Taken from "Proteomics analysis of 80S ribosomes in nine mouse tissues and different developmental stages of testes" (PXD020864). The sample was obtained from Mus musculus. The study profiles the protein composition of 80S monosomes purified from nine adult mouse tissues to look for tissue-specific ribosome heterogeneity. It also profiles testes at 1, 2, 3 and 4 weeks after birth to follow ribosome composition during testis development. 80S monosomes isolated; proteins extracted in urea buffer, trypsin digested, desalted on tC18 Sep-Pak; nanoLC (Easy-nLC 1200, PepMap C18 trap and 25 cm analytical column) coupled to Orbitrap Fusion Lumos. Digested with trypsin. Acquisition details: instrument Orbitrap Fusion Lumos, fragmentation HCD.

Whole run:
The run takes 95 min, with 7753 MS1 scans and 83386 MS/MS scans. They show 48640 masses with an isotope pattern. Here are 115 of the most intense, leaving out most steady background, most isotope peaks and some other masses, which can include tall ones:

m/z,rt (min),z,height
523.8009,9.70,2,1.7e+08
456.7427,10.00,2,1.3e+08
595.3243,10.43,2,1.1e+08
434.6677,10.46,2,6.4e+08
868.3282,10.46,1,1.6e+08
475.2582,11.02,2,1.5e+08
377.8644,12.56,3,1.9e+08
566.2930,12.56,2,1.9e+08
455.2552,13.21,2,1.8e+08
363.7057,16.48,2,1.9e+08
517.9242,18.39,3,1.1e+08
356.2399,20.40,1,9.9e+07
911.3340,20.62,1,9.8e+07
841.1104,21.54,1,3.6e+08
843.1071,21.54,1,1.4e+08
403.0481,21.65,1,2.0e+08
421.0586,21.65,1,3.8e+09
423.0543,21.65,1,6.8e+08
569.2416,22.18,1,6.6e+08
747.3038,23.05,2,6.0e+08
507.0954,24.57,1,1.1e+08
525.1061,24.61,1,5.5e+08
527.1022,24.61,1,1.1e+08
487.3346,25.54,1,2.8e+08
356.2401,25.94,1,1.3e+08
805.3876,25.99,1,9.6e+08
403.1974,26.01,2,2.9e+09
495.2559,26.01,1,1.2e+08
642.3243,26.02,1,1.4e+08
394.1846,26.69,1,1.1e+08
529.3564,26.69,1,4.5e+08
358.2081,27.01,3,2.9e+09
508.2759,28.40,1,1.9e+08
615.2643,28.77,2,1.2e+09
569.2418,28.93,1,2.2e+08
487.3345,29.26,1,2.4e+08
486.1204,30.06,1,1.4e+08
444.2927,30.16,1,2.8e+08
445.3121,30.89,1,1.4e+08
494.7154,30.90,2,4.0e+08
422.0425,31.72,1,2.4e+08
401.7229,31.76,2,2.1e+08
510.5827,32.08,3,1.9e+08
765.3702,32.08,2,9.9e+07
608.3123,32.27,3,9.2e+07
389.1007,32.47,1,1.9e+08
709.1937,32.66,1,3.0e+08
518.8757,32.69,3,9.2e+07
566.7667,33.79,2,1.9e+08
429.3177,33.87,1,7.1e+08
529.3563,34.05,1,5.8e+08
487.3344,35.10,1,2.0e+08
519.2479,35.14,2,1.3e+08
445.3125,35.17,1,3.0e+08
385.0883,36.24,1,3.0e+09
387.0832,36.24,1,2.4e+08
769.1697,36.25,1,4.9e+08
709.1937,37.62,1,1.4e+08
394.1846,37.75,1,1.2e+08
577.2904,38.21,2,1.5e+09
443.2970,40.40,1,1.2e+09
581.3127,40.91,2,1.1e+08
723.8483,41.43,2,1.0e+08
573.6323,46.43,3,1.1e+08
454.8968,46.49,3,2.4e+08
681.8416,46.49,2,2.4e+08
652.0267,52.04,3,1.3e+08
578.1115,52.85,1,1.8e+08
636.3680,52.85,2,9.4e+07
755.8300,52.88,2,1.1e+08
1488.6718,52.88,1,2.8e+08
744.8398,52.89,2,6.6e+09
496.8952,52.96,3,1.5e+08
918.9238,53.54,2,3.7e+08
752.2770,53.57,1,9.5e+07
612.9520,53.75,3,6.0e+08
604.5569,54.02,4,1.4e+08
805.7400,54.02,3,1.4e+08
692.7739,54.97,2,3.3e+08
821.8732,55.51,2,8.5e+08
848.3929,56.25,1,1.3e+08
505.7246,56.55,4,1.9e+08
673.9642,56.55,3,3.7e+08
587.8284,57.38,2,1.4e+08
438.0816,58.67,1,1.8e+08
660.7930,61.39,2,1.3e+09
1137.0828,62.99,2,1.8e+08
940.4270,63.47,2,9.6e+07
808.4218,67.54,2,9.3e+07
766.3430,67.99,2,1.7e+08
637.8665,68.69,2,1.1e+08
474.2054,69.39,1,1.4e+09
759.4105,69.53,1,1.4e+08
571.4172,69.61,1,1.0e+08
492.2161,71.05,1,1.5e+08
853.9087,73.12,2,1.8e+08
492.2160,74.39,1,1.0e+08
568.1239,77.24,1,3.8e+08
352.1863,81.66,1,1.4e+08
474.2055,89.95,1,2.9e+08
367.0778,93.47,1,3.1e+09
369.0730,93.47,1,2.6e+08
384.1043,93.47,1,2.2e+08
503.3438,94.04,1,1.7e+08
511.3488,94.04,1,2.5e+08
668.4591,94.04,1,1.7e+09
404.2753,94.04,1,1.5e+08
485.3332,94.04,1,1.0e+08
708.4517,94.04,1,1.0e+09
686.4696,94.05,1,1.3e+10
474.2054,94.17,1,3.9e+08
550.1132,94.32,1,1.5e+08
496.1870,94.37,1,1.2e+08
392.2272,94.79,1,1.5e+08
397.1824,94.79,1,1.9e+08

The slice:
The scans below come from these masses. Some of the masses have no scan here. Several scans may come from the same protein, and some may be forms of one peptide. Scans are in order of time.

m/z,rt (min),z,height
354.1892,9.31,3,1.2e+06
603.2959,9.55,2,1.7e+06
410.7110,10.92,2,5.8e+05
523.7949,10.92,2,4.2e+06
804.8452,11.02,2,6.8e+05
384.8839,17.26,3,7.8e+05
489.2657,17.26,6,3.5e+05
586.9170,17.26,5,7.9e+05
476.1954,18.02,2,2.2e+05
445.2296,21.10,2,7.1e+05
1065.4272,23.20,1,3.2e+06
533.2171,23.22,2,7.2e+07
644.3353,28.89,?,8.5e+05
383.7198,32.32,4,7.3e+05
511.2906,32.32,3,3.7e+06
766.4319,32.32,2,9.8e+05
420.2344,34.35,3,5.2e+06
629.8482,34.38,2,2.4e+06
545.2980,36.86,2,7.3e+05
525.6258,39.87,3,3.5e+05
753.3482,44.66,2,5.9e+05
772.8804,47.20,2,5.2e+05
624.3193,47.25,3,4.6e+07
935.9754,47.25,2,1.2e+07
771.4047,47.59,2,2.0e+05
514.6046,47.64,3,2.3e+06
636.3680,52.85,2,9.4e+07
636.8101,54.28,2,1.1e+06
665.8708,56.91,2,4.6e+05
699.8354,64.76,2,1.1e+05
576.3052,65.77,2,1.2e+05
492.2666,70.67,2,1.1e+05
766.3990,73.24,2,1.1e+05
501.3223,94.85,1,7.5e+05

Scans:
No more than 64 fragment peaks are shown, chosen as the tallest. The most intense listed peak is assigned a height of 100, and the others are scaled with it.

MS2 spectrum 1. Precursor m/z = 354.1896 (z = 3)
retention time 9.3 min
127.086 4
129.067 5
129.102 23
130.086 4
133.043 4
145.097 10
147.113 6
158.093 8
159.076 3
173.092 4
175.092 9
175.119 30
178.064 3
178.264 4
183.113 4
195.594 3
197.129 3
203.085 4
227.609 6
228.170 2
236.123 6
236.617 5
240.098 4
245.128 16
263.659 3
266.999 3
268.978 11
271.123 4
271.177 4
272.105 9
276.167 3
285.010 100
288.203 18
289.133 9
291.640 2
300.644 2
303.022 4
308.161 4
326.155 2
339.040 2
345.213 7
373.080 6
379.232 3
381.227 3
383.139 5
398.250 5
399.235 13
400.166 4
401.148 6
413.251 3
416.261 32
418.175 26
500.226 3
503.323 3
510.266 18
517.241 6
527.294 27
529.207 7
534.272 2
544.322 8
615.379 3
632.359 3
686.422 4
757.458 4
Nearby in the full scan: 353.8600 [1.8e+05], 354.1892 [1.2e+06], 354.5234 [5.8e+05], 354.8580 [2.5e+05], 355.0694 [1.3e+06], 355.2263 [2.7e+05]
Leading candidate: C(+57.02)KEVQQIR
P(correct): 99%
Fragment assignments: 133.043 -> a1 | 158.093 -> y1-NH3 | 175.119 -> y1 | 271.123 -> b2-H2O | 271.177 -> y2-NH3 | 272.105 -> b2-NH3 | 288.203 -> y2 | 289.133 -> b2 | 398.250 -> y3-H2O | 399.235 -> y3-NH3 | 400.166 -> b3-H2O | 401.148 -> b3-NH3 | 416.261 -> y3 | 418.175 -> b3 | 517.241 -> b4 | 527.294 -> y4-NH3 | 544.322 -> y4

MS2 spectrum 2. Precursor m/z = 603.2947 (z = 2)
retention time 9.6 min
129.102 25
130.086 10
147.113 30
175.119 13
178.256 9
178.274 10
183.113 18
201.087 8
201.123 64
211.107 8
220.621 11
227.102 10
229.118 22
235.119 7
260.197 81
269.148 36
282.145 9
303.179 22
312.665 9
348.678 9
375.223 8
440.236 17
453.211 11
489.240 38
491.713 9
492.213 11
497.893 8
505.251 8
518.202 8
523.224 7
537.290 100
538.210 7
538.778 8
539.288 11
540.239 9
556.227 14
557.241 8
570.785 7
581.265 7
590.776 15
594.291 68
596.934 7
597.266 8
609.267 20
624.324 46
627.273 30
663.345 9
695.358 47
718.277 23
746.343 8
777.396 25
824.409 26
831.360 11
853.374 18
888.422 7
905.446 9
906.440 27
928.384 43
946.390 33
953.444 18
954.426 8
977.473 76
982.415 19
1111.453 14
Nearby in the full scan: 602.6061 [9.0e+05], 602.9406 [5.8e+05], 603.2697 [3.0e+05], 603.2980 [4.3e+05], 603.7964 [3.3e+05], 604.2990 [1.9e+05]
Leading candidate: EVAENC(+57.02)KDIK
P(correct): 99%
Fragment assignments: 129.102 -> y1-H2O | 130.086 -> y1-NH3 | 147.113 -> y1 | 201.087 -> internal-AE | 201.123 -> a2 | 211.107 -> b2-H2O | 229.118 -> b2 | 260.197 -> y2 | 282.145 -> b3-H2O | 375.223 -> y3 | 489.240 -> y8 2+ | 518.202 -> internal-NC(+57.02)KD | 538.778 -> y9 2+ | 594.291 -> parent-H2O 2+ | 663.345 -> y5 | 777.396 -> y6 | 831.360 -> b7 | 888.422 -> y7-H2O | 906.440 -> y7 | 928.384 -> b8-H2O | 946.390 -> b8 | 977.473 -> y8

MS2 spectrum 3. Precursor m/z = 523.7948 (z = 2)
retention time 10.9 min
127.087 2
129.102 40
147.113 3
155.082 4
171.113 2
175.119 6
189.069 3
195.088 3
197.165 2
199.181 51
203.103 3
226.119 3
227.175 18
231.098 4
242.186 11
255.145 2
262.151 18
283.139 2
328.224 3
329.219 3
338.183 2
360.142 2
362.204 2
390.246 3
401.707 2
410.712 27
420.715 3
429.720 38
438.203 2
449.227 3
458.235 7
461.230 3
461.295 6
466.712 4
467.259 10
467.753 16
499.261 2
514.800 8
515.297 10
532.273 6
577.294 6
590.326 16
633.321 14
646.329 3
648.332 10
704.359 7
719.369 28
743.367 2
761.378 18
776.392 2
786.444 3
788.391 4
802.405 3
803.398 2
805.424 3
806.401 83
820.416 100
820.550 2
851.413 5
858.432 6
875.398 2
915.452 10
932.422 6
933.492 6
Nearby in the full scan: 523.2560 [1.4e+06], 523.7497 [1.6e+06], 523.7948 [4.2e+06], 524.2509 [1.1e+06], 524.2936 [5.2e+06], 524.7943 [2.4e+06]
Leading candidate: LITEEASKR
P(correct): 98%
Fragment assignments: 175.119 -> y1 | 199.181 -> a2 | 203.103 -> internal-TE-CO | 227.175 -> b2 | 231.098 -> internal-TE | 328.224 -> b3 | 360.142 -> internal-TEE | 390.246 -> y3 | 401.707 -> y7-H2O 2+ | 410.712 -> y7 2+ | 467.259 -> y8 2+ | 590.326 -> y5 | 719.369 -> y6 | 802.405 -> y7-H2O | 820.416 -> y7 | 933.492 -> y8
Apparently also in the isolation window: MGPGATAGGAEK (2+), giving 147.113 -> y1 | 189.069 -> b2 | 532.273 -> y6 | 633.321 -> y7 | 704.359 -> y8 | 761.378 -> y9 | 858.432 -> y10 | 915.452 -> y11

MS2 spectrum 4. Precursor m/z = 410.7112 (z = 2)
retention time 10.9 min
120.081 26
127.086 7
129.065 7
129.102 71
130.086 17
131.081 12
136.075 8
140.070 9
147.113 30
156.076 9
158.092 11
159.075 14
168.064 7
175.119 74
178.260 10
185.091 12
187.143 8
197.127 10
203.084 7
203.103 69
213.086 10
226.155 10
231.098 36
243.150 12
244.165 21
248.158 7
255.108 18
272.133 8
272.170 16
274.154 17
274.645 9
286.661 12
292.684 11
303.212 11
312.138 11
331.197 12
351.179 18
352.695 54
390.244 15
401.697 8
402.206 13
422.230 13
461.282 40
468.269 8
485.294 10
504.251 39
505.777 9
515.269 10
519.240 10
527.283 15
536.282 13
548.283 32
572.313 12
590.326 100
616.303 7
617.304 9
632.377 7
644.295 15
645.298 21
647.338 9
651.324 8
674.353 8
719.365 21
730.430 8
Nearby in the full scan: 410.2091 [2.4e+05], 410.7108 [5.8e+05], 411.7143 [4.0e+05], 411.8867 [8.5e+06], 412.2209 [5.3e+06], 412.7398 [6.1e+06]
Against scan 3, this peptide measures about 226.17 Da lighter. The two peak together, so the shorter may have broken off the longer in the ion source. Shared peaks include scan 3's y1, y3, y5 and y6.
Leading candidate: TEEASKR
P(correct): 99%
Fragment assignments: 158.092 -> y1-NH3 | 175.119 -> y1 | 203.103 -> a2 | 213.086 -> b2-H2O | 231.098 -> b2 | 286.661 -> y5-H2O 2+ | 303.212 -> y2 | 351.179 -> y6-H2O 2+ | 390.244 -> y3 | 461.282 -> y4 | 572.313 -> y5-H2O | 590.326 -> y5 | 719.365 -> y6

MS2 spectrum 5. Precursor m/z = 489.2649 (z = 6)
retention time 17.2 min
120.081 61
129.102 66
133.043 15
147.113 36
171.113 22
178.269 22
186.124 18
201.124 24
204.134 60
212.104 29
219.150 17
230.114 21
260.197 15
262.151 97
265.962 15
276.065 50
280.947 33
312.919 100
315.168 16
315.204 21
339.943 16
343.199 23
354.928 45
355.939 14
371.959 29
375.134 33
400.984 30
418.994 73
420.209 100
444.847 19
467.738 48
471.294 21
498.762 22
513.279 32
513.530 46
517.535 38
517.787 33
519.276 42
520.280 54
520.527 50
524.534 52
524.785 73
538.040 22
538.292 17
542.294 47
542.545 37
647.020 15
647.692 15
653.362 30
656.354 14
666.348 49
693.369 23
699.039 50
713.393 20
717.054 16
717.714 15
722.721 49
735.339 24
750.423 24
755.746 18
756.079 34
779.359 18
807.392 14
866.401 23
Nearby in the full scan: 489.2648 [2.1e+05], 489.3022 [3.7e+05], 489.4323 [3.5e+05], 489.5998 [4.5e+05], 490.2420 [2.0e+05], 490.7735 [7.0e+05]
Leading candidate: KGTVVAEKDRPHEGTRPVHAVFVSEGK
P(correct): 90%
Fragment assignments: 120.081 -> F immonium | 129.102 -> y1-H2O | 147.113 -> y1 | 186.124 -> b2 | 204.134 -> y2 | 315.168 -> y3-H2O | 343.199 -> b7 2+ | 420.209 -> y4 | 519.276 -> y5 | 538.292 -> y15 3+ | 653.362 -> b18 3+ | 666.348 -> y6 | 699.039 -> b19 3+ | 722.721 -> b20 3+ | 755.746 -> b21 3+ | 756.079 -> b21 3+ isotope

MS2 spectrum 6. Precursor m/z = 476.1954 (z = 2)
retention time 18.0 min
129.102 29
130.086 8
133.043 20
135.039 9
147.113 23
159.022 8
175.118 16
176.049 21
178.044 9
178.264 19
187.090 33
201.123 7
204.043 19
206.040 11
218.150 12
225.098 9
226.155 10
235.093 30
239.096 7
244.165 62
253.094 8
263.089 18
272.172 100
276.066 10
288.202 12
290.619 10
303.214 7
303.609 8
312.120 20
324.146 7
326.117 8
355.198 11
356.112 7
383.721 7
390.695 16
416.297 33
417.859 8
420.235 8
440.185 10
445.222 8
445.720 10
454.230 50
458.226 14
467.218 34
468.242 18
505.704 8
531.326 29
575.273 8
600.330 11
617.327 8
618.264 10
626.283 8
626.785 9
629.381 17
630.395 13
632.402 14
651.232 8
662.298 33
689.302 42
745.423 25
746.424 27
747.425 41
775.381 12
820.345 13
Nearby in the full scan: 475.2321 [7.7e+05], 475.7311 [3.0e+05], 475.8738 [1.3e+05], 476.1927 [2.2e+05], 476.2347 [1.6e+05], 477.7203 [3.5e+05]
Leading candidate: MMAAC(+57.02)DPR
P(correct): 98%
Fragment assignments: 133.043 -> C(cam) immonium | 175.118 -> y1 | 235.093 -> a2 | 263.089 -> b2 | 272.172 -> y2 | 618.264 -> y5 | 689.302 -> y6 | 820.345 -> y7

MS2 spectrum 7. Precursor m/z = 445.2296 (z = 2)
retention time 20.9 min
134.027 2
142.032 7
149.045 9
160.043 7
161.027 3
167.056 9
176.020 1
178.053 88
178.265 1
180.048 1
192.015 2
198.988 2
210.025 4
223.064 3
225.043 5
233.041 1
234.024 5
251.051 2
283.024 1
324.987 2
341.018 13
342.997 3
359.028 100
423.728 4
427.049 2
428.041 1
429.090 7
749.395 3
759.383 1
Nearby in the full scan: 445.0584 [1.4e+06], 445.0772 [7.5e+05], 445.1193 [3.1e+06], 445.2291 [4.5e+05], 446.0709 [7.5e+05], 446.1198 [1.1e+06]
Leading candidate: (+43.01)-PSDRPFK
P(correct): 40%
Competing matches: something unlisted - 60%
Fragment assignments: 749.395 -> y6

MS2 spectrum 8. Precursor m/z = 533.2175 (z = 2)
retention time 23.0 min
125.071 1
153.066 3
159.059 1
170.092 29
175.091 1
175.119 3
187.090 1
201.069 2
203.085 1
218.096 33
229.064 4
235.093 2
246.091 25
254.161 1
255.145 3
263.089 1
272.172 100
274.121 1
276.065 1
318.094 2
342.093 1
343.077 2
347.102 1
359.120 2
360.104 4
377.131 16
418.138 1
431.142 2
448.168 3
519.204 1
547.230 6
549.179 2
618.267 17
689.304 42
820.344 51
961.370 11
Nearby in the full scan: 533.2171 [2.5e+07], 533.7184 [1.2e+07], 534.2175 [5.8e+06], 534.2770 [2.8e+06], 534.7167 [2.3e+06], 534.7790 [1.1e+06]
Compared with scan 6, this peptide measures about 114.04 Da heavier. The peaks in common include scan 6's y1, y2, y5, y6 and y7. Moved by the same mass: that scan's b2 to 377.131 (b3 here).
Leading candidate: NMMAAC(+57.02)DPR
P(correct): 99%
Fragment assignments: 175.091 -> internal-MA-CO | 175.119 -> y1 | 203.085 -> internal-MA | 218.096 -> a2 | 229.064 -> b2-NH3 | 235.093 -> internal-MM-CO | 246.091 -> b2 | 254.161 -> y2-H2O | 255.145 -> y2-NH3 | 263.089 -> internal-MM | 272.172 -> y2 | 274.121 -> y4 2+ | 276.065 -> internal-C(+57.02)D | 347.102 -> internal-AC(+57.02)D | 359.120 -> b3-H2O | 360.104 -> b3-NH3 | 377.131 -> b3 | 418.138 -> internal-AAC(+57.02)D | 431.142 -> b4-NH3 | 448.168 -> b4 | 519.204 -> b5 | 547.230 -> y4 | 618.267 -> y5 | 689.304 -> y6 | 820.344 -> y7

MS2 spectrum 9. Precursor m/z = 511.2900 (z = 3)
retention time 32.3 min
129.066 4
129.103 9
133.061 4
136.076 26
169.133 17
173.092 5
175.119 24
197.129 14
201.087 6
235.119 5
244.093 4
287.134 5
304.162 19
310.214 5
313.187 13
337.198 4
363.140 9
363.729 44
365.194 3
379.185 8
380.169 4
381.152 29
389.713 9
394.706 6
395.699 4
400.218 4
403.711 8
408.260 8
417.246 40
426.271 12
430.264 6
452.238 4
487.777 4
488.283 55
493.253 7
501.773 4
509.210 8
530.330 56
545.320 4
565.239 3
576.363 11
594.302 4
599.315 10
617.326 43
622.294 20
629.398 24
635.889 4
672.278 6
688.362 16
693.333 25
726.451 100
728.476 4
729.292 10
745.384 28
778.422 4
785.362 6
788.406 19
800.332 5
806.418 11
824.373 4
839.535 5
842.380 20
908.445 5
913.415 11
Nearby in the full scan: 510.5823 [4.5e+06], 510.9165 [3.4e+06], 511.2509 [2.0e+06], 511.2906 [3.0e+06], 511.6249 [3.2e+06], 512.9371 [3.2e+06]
Leading candidate: DQHPSKIPVIIER
P(correct): 99%
Fragment assignments: 169.133 -> internal-PV-CO | 175.119 -> y1 | 197.129 -> internal-PV | 235.119 -> internal-HP | 244.093 -> b2 | 287.134 -> y2-NH3 | 304.162 -> y2 | 310.214 -> internal-IPV | 313.187 -> internal-PSK | 363.140 -> b3-H2O | 363.729 -> y6 2+ | 381.152 -> b3 | 394.706 -> b7-H2O 2+ | 400.218 -> y3-NH3 | 403.711 -> b7 2+ | 417.246 -> y3 | 426.271 -> internal-PSKI | 430.264 -> y11 3+ | 452.238 -> b8 2+ | 501.773 -> b9 2+ | 530.330 -> y4 | 565.239 -> b5 | 576.363 -> y10 2+ | 629.398 -> y5 | 635.889 -> y11-H2O 2+ | 693.333 -> b6 | 726.451 -> y6 | 778.422 -> a7 | 788.406 -> b7-H2O | 806.418 -> b7 | 839.535 -> y7
Apparently also in the isolation window: IGGHGAEYGAEALER (3+), giving 365.194 -> b4 | 488.283 -> y4 | 493.253 -> b6 | 617.326 -> y5 | 622.294 -> b7 | 688.362 -> y6 | 745.384 -> y7 | 785.362 -> b8 | 842.380 -> b9 | 908.445 -> y8 | 913.415 -> b10

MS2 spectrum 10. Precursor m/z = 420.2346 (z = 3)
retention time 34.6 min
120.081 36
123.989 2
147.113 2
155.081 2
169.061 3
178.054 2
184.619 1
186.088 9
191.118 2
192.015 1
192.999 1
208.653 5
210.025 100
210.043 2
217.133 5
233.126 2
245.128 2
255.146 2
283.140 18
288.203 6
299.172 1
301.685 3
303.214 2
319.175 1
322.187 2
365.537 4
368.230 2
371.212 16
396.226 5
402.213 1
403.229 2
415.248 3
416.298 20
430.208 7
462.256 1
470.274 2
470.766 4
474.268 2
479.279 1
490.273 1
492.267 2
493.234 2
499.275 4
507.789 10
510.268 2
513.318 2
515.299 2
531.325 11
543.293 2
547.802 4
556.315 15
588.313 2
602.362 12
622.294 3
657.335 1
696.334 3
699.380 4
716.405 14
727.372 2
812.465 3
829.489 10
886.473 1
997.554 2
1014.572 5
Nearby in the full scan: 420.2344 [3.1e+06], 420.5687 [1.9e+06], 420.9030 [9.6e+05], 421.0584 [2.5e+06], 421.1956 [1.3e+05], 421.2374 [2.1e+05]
Leading candidate: FPGQLNADLRK
P(correct): 99%
Fragment assignments: 120.081 -> F immonium | 147.113 -> y1 | 155.081 -> internal-PG | 186.088 -> internal-GQ | 208.653 -> y3 2+ | 217.133 -> a2 | 245.128 -> b2 | 283.140 -> internal-PGQ | 299.172 -> internal-GQL | 301.685 -> y5 2+ | 303.214 -> y2 | 371.212 -> y10 3+ | 396.226 -> internal-PGQL | 402.213 -> a4 | 415.248 -> y7 2+ | 416.298 -> y3 | 430.208 -> b4 | 470.274 -> y8-H2O 2+ | 470.766 -> y8-NH3 2+ | 479.279 -> y8 2+ | 499.275 -> y9-NH3 2+ | 507.789 -> y9 2+ | 510.268 -> internal-PGQLN | 513.318 -> y4-H2O | 515.299 -> a5 | 531.325 -> y4 | 543.293 -> b5 | 556.315 -> y10 2+ | 602.362 -> y5 | 657.335 -> b6 | 699.380 -> y6-NH3 | 716.405 -> y6 | 812.465 -> y7-NH3 | 829.489 -> y7 | 1014.572 -> y9

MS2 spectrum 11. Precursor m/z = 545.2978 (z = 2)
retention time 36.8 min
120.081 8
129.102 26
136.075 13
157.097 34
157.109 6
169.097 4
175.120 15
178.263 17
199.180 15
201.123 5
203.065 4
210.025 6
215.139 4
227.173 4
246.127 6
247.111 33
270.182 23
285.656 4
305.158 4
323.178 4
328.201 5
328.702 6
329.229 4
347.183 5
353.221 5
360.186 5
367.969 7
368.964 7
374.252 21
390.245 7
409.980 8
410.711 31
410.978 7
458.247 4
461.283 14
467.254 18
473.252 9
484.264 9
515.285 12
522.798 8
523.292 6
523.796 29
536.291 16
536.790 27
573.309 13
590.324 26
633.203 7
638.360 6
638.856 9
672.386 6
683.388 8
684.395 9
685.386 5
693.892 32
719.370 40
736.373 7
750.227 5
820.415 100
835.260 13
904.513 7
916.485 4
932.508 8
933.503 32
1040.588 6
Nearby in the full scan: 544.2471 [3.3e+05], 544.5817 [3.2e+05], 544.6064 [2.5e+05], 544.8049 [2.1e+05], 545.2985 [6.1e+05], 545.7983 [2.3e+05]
Compared with scan 3, this peptide measures about 43.01 Da heavier. Shared peaks include scan 3's y1, y3, y5, y6, y7, y7 2+, y8 and y8 2+. Shifted by that mass: scan 3's b2 to 270.182.
Leading candidate: (+43.01)-LITEEASKR
P(correct): 85%
Competing matches: something unlisted - 15%
Fragment assignments: 129.102 -> a1 | 157.097 -> b1 | 157.109 -> y1-H2O | 175.120 -> y1 | 215.139 -> internal-IT | 270.182 -> b2 | 353.221 -> b3-H2O | 360.186 -> y6 2+ | 390.245 -> y3 | 410.711 -> y7 2+ | 458.247 -> b8 2+ | 461.283 -> y4 | 467.254 -> y8 2+ | 536.291 -> parent-H2O 2+ | 536.790 -> parent-NH3 2+ | 573.309 -> y5-NH3 | 590.324 -> y5 | 719.370 -> y6 | 820.415 -> y7 | 916.485 -> y8-NH3 | 933.503 -> y8

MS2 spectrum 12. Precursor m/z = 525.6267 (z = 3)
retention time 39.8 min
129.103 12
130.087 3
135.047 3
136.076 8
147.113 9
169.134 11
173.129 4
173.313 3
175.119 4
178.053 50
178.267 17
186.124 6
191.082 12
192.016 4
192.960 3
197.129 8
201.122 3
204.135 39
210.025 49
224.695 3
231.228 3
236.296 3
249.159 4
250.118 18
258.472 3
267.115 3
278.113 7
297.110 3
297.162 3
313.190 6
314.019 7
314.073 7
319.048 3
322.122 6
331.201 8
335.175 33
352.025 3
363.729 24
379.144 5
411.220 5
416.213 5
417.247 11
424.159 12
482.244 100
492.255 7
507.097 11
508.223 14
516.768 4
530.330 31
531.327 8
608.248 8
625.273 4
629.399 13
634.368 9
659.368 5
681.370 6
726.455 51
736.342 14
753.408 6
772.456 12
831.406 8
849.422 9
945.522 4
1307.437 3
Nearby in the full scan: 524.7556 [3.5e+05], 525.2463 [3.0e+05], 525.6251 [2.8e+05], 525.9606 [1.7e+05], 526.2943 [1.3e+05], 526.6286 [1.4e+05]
Against scan 9, this peptide measures about 43.01 Da heavier. Recurring here: scan 9's y1, y3, y4, y5, y6 and y6 2+. Moved by the same mass: that scan's b3 to 424.159, b5 to 608.248, b6 to 736.342, b7 to 849.422.
Leading candidate: (+43.01)-DQHPSKIPVIIER
P(correct): 55%
Competing matches: something unlisted - 45%
Fragment assignments: 175.119 -> y1 | 313.190 -> internal-PSK | 363.729 -> y6 2+ | 416.213 -> b7-H2O 2+ | 417.247 -> y3 | 424.159 -> b3 | 530.330 -> y4 | 608.248 -> b5 | 629.399 -> y5 | 726.455 -> y6 | 736.342 -> b6 | 831.406 -> b7-H2O | 849.422 -> b7

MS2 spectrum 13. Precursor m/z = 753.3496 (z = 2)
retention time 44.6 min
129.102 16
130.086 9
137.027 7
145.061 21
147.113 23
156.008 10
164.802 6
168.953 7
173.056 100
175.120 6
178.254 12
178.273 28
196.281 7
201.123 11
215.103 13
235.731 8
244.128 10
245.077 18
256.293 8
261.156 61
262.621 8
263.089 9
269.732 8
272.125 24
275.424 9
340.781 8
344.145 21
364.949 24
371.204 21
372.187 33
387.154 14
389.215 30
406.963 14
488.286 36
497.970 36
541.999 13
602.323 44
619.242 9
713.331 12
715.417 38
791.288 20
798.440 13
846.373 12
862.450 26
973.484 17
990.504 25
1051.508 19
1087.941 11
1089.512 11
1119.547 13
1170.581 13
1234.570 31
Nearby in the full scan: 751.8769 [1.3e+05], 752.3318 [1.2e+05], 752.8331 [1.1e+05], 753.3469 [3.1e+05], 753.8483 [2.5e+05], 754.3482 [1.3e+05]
Leading candidate: (+43.01)-EVDEQM(+15.99)LNVQNK
P(correct): 90%
Fragment assignments: 129.102 -> y1-H2O | 130.086 -> y1-NH3 | 145.061 -> a1 | 147.113 -> y1 | 173.056 -> b1 | 215.103 -> internal-VD | 244.128 -> a2 | 245.077 -> internal-DE | 261.156 -> y2 | 272.125 -> b2 | 344.145 -> internal-VDE | 371.204 -> y3-H2O | 372.187 -> y3-NH3 | 387.154 -> b3 | 389.215 -> y3 | 488.286 -> y4 | 602.323 -> y5 | 715.417 -> y6 | 791.288 -> b6 | 862.450 -> y7 | 973.484 -> y8-NH3 | 990.504 -> y8 | 1119.547 -> y9 | 1170.581 -> y10-CH4SO | 1234.570 -> y10

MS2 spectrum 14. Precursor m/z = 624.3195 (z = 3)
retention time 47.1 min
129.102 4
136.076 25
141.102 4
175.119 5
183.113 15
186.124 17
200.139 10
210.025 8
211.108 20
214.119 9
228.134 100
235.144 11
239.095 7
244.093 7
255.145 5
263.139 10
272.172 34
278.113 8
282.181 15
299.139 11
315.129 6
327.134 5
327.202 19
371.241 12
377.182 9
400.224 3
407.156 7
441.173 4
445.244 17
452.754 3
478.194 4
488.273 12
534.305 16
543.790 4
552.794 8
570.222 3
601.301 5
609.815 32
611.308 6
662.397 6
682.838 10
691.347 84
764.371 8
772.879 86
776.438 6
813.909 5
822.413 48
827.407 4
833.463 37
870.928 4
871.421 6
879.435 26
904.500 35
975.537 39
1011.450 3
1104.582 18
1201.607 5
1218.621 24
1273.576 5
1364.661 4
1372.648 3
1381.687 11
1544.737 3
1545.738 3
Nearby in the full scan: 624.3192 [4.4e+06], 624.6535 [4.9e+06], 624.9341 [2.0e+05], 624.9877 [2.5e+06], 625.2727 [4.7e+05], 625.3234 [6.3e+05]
Leading candidate: INVYYNEAAGNKYVPR
P(correct): 99%
Fragment assignments: 136.076 -> Y immonium | 175.119 -> y1 | 186.124 -> y3 2+ | 200.139 -> a2 | 211.108 -> b2-NH3 | 214.119 -> internal-NV | 228.134 -> b2 | 235.144 -> internal-VY-CO | 244.093 -> internal-NE | 255.145 -> y2-NH3 | 263.139 -> internal-VY | 272.172 -> y2 | 278.113 -> internal-YN | 299.139 -> internal-YY-CO | 315.129 -> internal-NEA | 327.134 -> internal-YY | 327.202 -> b3 | 371.241 -> y3 | 377.182 -> internal-NVY | 407.156 -> internal-YNE | 452.754 -> y8 2+ | 478.194 -> internal-YNEA | 488.273 -> y9 2+ | 534.305 -> y4 | 543.790 -> y10-H2O 2+ | 552.794 -> y10 2+ | 570.222 -> internal-YYNE | 601.301 -> y11-NH3 2+ | 609.815 -> y11 2+ | 662.397 -> y5 | 682.838 -> y12-NH3 2+ | 691.347 -> y12 2+ | 764.371 -> y13-NH3 2+ | 772.879 -> y13 2+ | 776.438 -> y6 | 822.413 -> y14 2+ | 833.463 -> y7 | 870.928 -> y15-NH3 2+ | 879.435 -> y15 2+ | 904.500 -> y8 | 975.537 -> y9 | 1104.582 -> y10 | 1218.621 -> y11 | 1364.661 -> y12-NH3 | 1381.687 -> y12 | 1544.737 -> y13 | 1545.738 -> y13 isotope

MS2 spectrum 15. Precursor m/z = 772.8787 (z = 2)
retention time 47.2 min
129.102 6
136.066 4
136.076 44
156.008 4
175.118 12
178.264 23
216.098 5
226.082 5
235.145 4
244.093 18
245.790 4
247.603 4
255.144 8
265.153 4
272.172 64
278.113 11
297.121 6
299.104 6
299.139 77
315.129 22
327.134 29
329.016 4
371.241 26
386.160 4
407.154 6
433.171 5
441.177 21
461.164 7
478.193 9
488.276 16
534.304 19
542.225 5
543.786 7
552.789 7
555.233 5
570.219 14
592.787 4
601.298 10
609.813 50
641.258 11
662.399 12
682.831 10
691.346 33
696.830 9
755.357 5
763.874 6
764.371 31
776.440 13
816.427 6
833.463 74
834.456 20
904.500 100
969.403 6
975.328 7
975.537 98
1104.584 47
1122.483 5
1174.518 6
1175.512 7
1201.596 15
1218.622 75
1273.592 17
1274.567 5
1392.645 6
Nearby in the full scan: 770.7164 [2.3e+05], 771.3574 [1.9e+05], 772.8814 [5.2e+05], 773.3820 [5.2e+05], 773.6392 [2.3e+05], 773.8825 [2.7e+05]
Compared with scan 14, the neutral mass is about 326.19 Da lighter. Shared peaks include scan 14's y8, y9, y9 2+, y10, y10 2+, y11, y11 2+ and y12 2+.
Leading candidate: YYNEAAGNKYVPR
P(correct): 99%
Fragment assignments: 136.076 -> Y immonium | 175.118 -> y1 | 216.098 -> internal-NE-CO | 226.082 -> internal-NE-H2O | 244.093 -> internal-NE | 255.144 -> y2-NH3 | 272.172 -> y2 | 278.113 -> internal-YN | 297.121 -> internal-NEA-H2O | 299.139 -> a2 | 315.129 -> internal-NEA | 327.134 -> b2 | 371.241 -> y3 | 407.154 -> internal-YNE | 441.177 -> b3 | 478.193 -> internal-YNEA | 488.276 -> y9 2+ | 534.304 -> y4 | 542.225 -> a4 | 543.786 -> y10-H2O 2+ | 552.789 -> y10 2+ | 570.219 -> b4 | 601.298 -> y11-NH3 2+ | 609.813 -> y11 2+ | 641.258 -> b5 | 662.399 -> y5 | 682.831 -> y12-NH3 2+ | 691.346 -> y12 2+ | 763.874 -> parent-H2O 2+ | 764.371 -> parent-NH3 2+ | 776.440 -> y6 | 833.463 -> y7 | 904.500 -> y8 | 975.537 -> y9 | 1104.584 -> y10 | 1174.518 -> b10 | 1175.512 -> b10 isotope | 1201.596 -> y11-NH3 | 1218.622 -> y11 | 1273.592 -> b11

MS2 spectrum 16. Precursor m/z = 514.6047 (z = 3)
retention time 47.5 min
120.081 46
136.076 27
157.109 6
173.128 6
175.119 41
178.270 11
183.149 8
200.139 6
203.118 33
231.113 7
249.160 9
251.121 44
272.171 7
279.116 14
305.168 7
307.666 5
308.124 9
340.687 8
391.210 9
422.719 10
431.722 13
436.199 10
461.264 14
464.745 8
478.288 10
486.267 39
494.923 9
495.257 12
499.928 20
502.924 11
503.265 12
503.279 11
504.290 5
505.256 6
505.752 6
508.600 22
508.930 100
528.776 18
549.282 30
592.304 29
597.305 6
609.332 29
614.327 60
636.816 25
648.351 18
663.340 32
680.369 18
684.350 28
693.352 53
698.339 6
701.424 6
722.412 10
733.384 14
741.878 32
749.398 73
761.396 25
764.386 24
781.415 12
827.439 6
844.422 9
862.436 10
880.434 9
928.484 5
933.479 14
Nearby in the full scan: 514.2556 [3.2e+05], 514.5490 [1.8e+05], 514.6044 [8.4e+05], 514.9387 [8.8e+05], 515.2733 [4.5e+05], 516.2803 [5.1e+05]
Leading candidate: RISEQFTAMFRR
P(correct): 99%
Fragment assignments: 120.081 -> F immonium | 157.109 -> y1-H2O | 175.119 -> y1 | 305.168 -> y4 2+ | 307.666 -> b5 2+ | 340.687 -> y5 2+ | 391.210 -> y6 2+ | 422.719 -> b7-H2O 2+ | 431.722 -> b7 2+ | 461.264 -> y3-NH3 | 464.745 -> y7 2+ | 478.288 -> y3 | 486.267 -> b4 | 508.600 -> parent-H2O 3+ | 508.930 -> parent-NH3 3+ | 528.776 -> y8 2+ | 592.304 -> y4-NH3 | 597.305 -> b5-NH3 | 609.332 -> y4 | 614.327 -> b5 | 636.816 -> y10 2+ | 663.340 -> y5-NH3 | 680.369 -> y5 | 684.350 -> b11 2+ | 693.352 -> y11 2+ | 761.396 -> b6 | 764.386 -> y6-NH3 | 781.415 -> y6 | 862.436 -> b7 | 928.484 -> y7 | 933.479 -> b8
Apparently also in the isolation window: FMTVLC(+57.02)TR (2+), giving 279.116 -> b2 | 436.199 -> y3 | 549.282 -> y4 | 648.351 -> y5 | 749.398 -> y6 | 880.434 -> y7

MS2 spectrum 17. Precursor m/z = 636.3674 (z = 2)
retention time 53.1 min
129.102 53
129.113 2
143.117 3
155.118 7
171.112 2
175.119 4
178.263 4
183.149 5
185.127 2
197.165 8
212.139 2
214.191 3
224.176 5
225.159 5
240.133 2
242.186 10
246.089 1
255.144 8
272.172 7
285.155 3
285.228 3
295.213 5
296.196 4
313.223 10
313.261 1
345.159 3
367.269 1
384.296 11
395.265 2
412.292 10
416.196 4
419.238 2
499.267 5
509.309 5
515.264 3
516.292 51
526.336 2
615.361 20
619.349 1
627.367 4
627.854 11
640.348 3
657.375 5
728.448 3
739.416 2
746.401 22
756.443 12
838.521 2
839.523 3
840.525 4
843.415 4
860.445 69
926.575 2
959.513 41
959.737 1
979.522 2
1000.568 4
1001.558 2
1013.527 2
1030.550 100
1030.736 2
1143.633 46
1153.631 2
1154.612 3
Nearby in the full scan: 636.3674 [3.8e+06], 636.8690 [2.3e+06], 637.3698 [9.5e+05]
Leading candidate: KLAVNMVPFPR
P(correct): 99%
Fragment assignments: 129.113 -> R immonium | 143.117 -> internal-AV-CO | 171.112 -> internal-AV | 175.119 -> y1 | 185.127 -> internal-LA | 214.191 -> a2 | 224.176 -> b2-H2O | 225.159 -> b2-NH3 | 242.186 -> b2 | 246.089 -> internal-NM | 255.144 -> y2-NH3 | 272.172 -> y2 | 285.155 -> internal-AVN | 285.228 -> a3 | 295.213 -> b3-H2O | 296.196 -> b3-NH3 | 313.223 -> b3 | 345.159 -> internal-VNM | 384.296 -> a4 | 395.265 -> b4-NH3 | 412.292 -> b4 | 416.196 -> internal-AVNM | 419.238 -> y3 | 499.267 -> y4-NH3 | 509.309 -> b5-NH3 | 516.292 -> y4 | 526.336 -> b5 | 615.361 -> y5 | 627.367 -> parent-H2O 2+ | 627.854 -> parent-NH3 2+ | 640.348 -> b6-NH3 | 657.375 -> b6 | 728.448 -> a7 | 739.416 -> b7-NH3 | 746.401 -> y6 | 756.443 -> b7 | 843.415 -> y7-NH3 | 860.445 -> y7 | 959.513 -> y8 | 1000.568 -> b9 | 1013.527 -> y9-NH3 | 1030.550 -> y9 | 1143.633 -> y10

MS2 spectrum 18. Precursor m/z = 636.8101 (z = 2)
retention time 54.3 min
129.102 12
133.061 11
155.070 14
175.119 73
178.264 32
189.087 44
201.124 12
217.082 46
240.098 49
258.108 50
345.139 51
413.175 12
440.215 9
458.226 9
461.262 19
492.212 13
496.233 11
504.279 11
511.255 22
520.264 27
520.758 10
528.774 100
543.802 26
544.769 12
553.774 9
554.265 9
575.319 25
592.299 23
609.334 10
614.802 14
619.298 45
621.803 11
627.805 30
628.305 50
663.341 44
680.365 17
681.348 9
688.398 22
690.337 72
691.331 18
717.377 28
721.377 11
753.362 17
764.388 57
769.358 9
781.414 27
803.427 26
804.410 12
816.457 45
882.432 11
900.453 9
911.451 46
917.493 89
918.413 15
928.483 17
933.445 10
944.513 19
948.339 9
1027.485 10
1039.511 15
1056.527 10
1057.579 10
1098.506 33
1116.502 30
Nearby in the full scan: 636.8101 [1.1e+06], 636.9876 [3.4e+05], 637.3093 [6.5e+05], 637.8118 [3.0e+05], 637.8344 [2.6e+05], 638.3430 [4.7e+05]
Against scan 16, the neutral mass is about 269.19 Da lighter. The peaks in common include scan 16's y1, y4, y5, y6, y7 and y8 2+. Shifted by that mass: scan 16's b4 to 217.082 (b2 here), b5 to 345.139 (b3 here), b6 to 492.212 (b4 here).
Leading candidate: SEQFTAMFRR
P(correct): 99%
Fragment assignments: 175.119 -> y1 | 189.087 -> a2 | 217.082 -> b2 | 240.098 -> internal-EQ-H2O | 258.108 -> internal-EQ | 345.139 -> b3 | 461.262 -> y3-NH3 | 492.212 -> b4 | 520.264 -> y8-NH3 2+ | 528.774 -> y8 2+ | 592.299 -> y4-NH3 | 609.334 -> y4 | 627.805 -> parent-H2O 2+ | 628.305 -> parent-NH3 2+ | 663.341 -> y5-NH3 | 680.365 -> y5 | 764.388 -> y6-NH3 | 781.414 -> y6 | 911.451 -> y7-NH3 | 928.483 -> y7 | 1039.511 -> y8-NH3 | 1098.506 -> b9

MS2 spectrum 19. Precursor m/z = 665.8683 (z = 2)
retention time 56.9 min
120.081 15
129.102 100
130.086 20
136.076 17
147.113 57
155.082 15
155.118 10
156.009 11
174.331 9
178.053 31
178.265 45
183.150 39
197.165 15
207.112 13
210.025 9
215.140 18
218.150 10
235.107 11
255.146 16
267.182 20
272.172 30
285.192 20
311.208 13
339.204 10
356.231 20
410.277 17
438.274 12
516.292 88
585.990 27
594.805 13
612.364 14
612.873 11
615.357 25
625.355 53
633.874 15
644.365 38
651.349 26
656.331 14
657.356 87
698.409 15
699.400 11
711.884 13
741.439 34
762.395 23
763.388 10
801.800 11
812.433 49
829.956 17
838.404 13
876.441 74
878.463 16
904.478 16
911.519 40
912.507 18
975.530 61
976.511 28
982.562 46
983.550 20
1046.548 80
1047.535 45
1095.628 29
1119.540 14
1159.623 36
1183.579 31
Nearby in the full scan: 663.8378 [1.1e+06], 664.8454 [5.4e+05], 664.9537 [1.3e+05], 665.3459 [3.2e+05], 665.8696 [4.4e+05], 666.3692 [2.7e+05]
Relative to scan 17, this peptide measures about 59.00 Da heavier. Shared peaks include scan 17's y2, y4 and y5.
Leading candidate: (+43.01)-KLAVNM(+15.99)VPFPR
P(correct): 75%
Competing matches: K(+43.01)LAVNM(+15.99)VPFPR - 15%
Fragment assignments for the first candidate: 120.081 -> F immonium | 255.146 -> y2-NH3 | 267.182 -> b2-H2O | 272.172 -> y2 | 285.192 -> b2 | 339.204 -> b3-NH3 | 356.231 -> b3 | 438.274 -> b4-NH3 | 516.292 -> y4 | 615.357 -> y5 | 633.874 -> parent-CH4SO 2+ | 657.356 -> parent-NH3 2+ | 762.395 -> y6 | 876.441 -> y7 | 912.507 -> b8 | 1046.548 -> y9 | 1095.628 -> y10-CH4SO | 1159.623 -> y10

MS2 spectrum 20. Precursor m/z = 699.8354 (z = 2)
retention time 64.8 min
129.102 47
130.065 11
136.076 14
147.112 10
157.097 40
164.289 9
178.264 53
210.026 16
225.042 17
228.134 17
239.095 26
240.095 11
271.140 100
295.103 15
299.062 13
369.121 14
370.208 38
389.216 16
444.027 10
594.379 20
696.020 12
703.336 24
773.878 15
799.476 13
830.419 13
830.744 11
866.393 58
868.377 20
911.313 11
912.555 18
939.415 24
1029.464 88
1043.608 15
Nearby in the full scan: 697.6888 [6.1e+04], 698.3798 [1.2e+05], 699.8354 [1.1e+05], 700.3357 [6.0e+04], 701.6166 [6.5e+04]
Leading candidate: (+43.01)-INVYYNEAAGNK
P(correct): 90%
Fragment assignments: 129.102 -> a1 | 136.076 -> Y immonium | 147.112 -> y1 | 157.097 -> b1 | 271.140 -> b2 | 370.208 -> b3 | 389.216 -> y4 | 703.336 -> y7 | 866.393 -> y8 | 939.415 -> b7 | 1029.464 -> y9

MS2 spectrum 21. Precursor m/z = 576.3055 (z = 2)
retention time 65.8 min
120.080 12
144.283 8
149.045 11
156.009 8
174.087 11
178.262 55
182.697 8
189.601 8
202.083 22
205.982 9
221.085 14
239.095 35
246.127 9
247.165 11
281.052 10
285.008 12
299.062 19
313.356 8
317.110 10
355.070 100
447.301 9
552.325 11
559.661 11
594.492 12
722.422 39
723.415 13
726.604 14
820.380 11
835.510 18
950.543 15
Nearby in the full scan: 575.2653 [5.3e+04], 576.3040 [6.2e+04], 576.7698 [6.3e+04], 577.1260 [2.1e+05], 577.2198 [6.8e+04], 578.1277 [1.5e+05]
Leading candidate: NSDLFTVLSR
P(correct): 90%
Fragment assignments: 120.080 -> F immonium | 174.087 -> a2 | 202.083 -> b2 | 317.110 -> b3 | 722.422 -> y6 | 835.510 -> y7

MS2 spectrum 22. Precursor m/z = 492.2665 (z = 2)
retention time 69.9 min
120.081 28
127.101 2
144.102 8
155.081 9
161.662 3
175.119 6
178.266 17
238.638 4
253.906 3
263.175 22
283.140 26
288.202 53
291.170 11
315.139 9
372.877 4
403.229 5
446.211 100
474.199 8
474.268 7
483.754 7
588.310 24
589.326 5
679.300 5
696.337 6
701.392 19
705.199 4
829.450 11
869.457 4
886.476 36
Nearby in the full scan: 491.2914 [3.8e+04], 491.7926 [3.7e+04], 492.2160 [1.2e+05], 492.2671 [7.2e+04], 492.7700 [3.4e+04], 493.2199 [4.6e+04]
Leading candidate: PGQLNADLR
P(correct): 99%
Fragment assignments: 155.081 -> b2 | 175.119 -> y1 | 283.140 -> b3 | 288.202 -> y2 | 403.229 -> y3 | 474.268 -> y4 | 483.754 -> parent-NH3 2+ | 588.310 -> y5 | 679.300 -> b7-NH3 | 696.337 -> b7 | 701.392 -> y6 | 829.450 -> y7 | 869.457 -> y8-NH3 | 886.476 -> y8

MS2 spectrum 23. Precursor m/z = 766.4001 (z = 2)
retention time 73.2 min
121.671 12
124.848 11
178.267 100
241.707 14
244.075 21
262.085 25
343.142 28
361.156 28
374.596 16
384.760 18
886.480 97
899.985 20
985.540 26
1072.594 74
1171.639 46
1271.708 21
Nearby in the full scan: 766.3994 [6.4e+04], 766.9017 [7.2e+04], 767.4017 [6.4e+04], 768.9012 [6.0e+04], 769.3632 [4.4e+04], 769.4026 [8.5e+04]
Leading candidate: C(+57.02)TVVSVPDSLLWR
P(correct): 90%
Fragment assignments: 244.075 -> b2-H2O | 262.085 -> b2 | 343.142 -> b3-H2O | 361.156 -> b3 | 886.480 -> y7 | 985.540 -> y8 | 1072.594 -> y9 | 1171.639 -> y10

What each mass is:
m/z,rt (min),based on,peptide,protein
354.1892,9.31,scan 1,C(+57.02)KEVQQIR,Map1lc3a
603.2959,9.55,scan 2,EVAENC(+57.02)KDIK,Idh3a
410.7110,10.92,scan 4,TEEASKR,Idh3a
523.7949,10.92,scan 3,LITEEASKR,Idh3a
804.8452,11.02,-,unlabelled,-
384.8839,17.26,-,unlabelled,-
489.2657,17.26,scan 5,KGTVVAEKDRPHEGTRPVHAVFVSEGK,Coro1a
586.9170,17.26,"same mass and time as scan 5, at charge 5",KGTVVAEKDRPHEGTRPVHAVFVSEGK,Coro1a
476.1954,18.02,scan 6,MMAAC(+57.02)DPR,Tubb2a (or a close relative)
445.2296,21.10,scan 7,(+43.01)-PSDRPFK (only a guess),"Map1lc3a, if the peptide is right"
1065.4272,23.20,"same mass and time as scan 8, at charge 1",NMMAAC(+57.02)DPR,Tubb2a (or a close relative)
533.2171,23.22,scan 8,NMMAAC(+57.02)DPR,Tubb2a (or a close relative)
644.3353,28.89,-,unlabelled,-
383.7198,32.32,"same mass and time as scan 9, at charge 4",DQHPSKIPVIIER,Map1lc3a
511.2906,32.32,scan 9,DQHPSKIPVIIER,Map1lc3a
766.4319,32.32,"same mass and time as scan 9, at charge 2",DQHPSKIPVIIER,Map1lc3a
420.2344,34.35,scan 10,FPGQLNADLRK,Tubb2a (or a close relative)
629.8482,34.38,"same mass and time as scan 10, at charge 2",FPGQLNADLRK,Tubb2a (or a close relative)
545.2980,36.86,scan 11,(+43.01)-LITEEASKR,Idh3a
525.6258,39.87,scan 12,(+43.01)-DQHPSKIPVIIER (uncertain),"Map1lc3a, if the peptide is right"
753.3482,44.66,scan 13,(+43.01)-EVDEQM(+15.99)LNVQNK,Tubb2a (or a close relative)
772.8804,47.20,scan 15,YYNEAAGNKYVPR,Tubb2a
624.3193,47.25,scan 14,INVYYNEAAGNKYVPR,Tubb2a
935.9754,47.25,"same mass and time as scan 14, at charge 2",INVYYNEAAGNKYVPR,Tubb2a
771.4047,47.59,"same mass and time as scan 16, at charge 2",RISEQFTAMFRR,Tubb2a (or a close relative)
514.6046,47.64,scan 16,RISEQFTAMFRR,Tubb2a (or a close relative)
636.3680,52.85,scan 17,KLAVNMVPFPR,Tubb2a (or a close relative)
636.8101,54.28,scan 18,SEQFTAMFRR,Tubb2a (or a close relative)
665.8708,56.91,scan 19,(+43.01)-KLAVNM(+15.99)VPFPR (site uncertain),Tubb2a (or a close relative)
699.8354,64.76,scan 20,(+43.01)-INVYYNEAAGNK,Tubb2a
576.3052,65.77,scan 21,NSDLFTVLSR,Fry
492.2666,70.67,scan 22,PGQLNADLR,Tubb2a (or a close relative)
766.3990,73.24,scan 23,C(+57.02)TVVSVPDSLLWR,Kctd12
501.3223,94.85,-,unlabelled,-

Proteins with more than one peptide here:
- Scans 1 and 9: 2 peptides of Microtubule-associated protein 1 light chain 3 alpha (Map1lc3a, Q91VR7). These scans cover residues 17-37 of its 121 residues. Scans 7 and 12 may belong here too.
- Scans 2, 3, 4 and 11: 3 peptides of Isocitrate dehydrogenase [NAD] subunit alpha, mitochondrial (Idh3a, Q9D6R2). These scans cover residues 170-178 and 217-226 of its 366 residues.
- Scans 6, 8, 10, 13, 14, 15, 16, 17, 18, 19, 20 and 22: 11 peptides of Tubulin beta-2A chain (Tubb2a, Q7TMM9). These scans cover residues 47-62, 242-262, 298-306, 325-336 and 380-391 of its 445 residues. 8 of the peptides could also come from a close relative.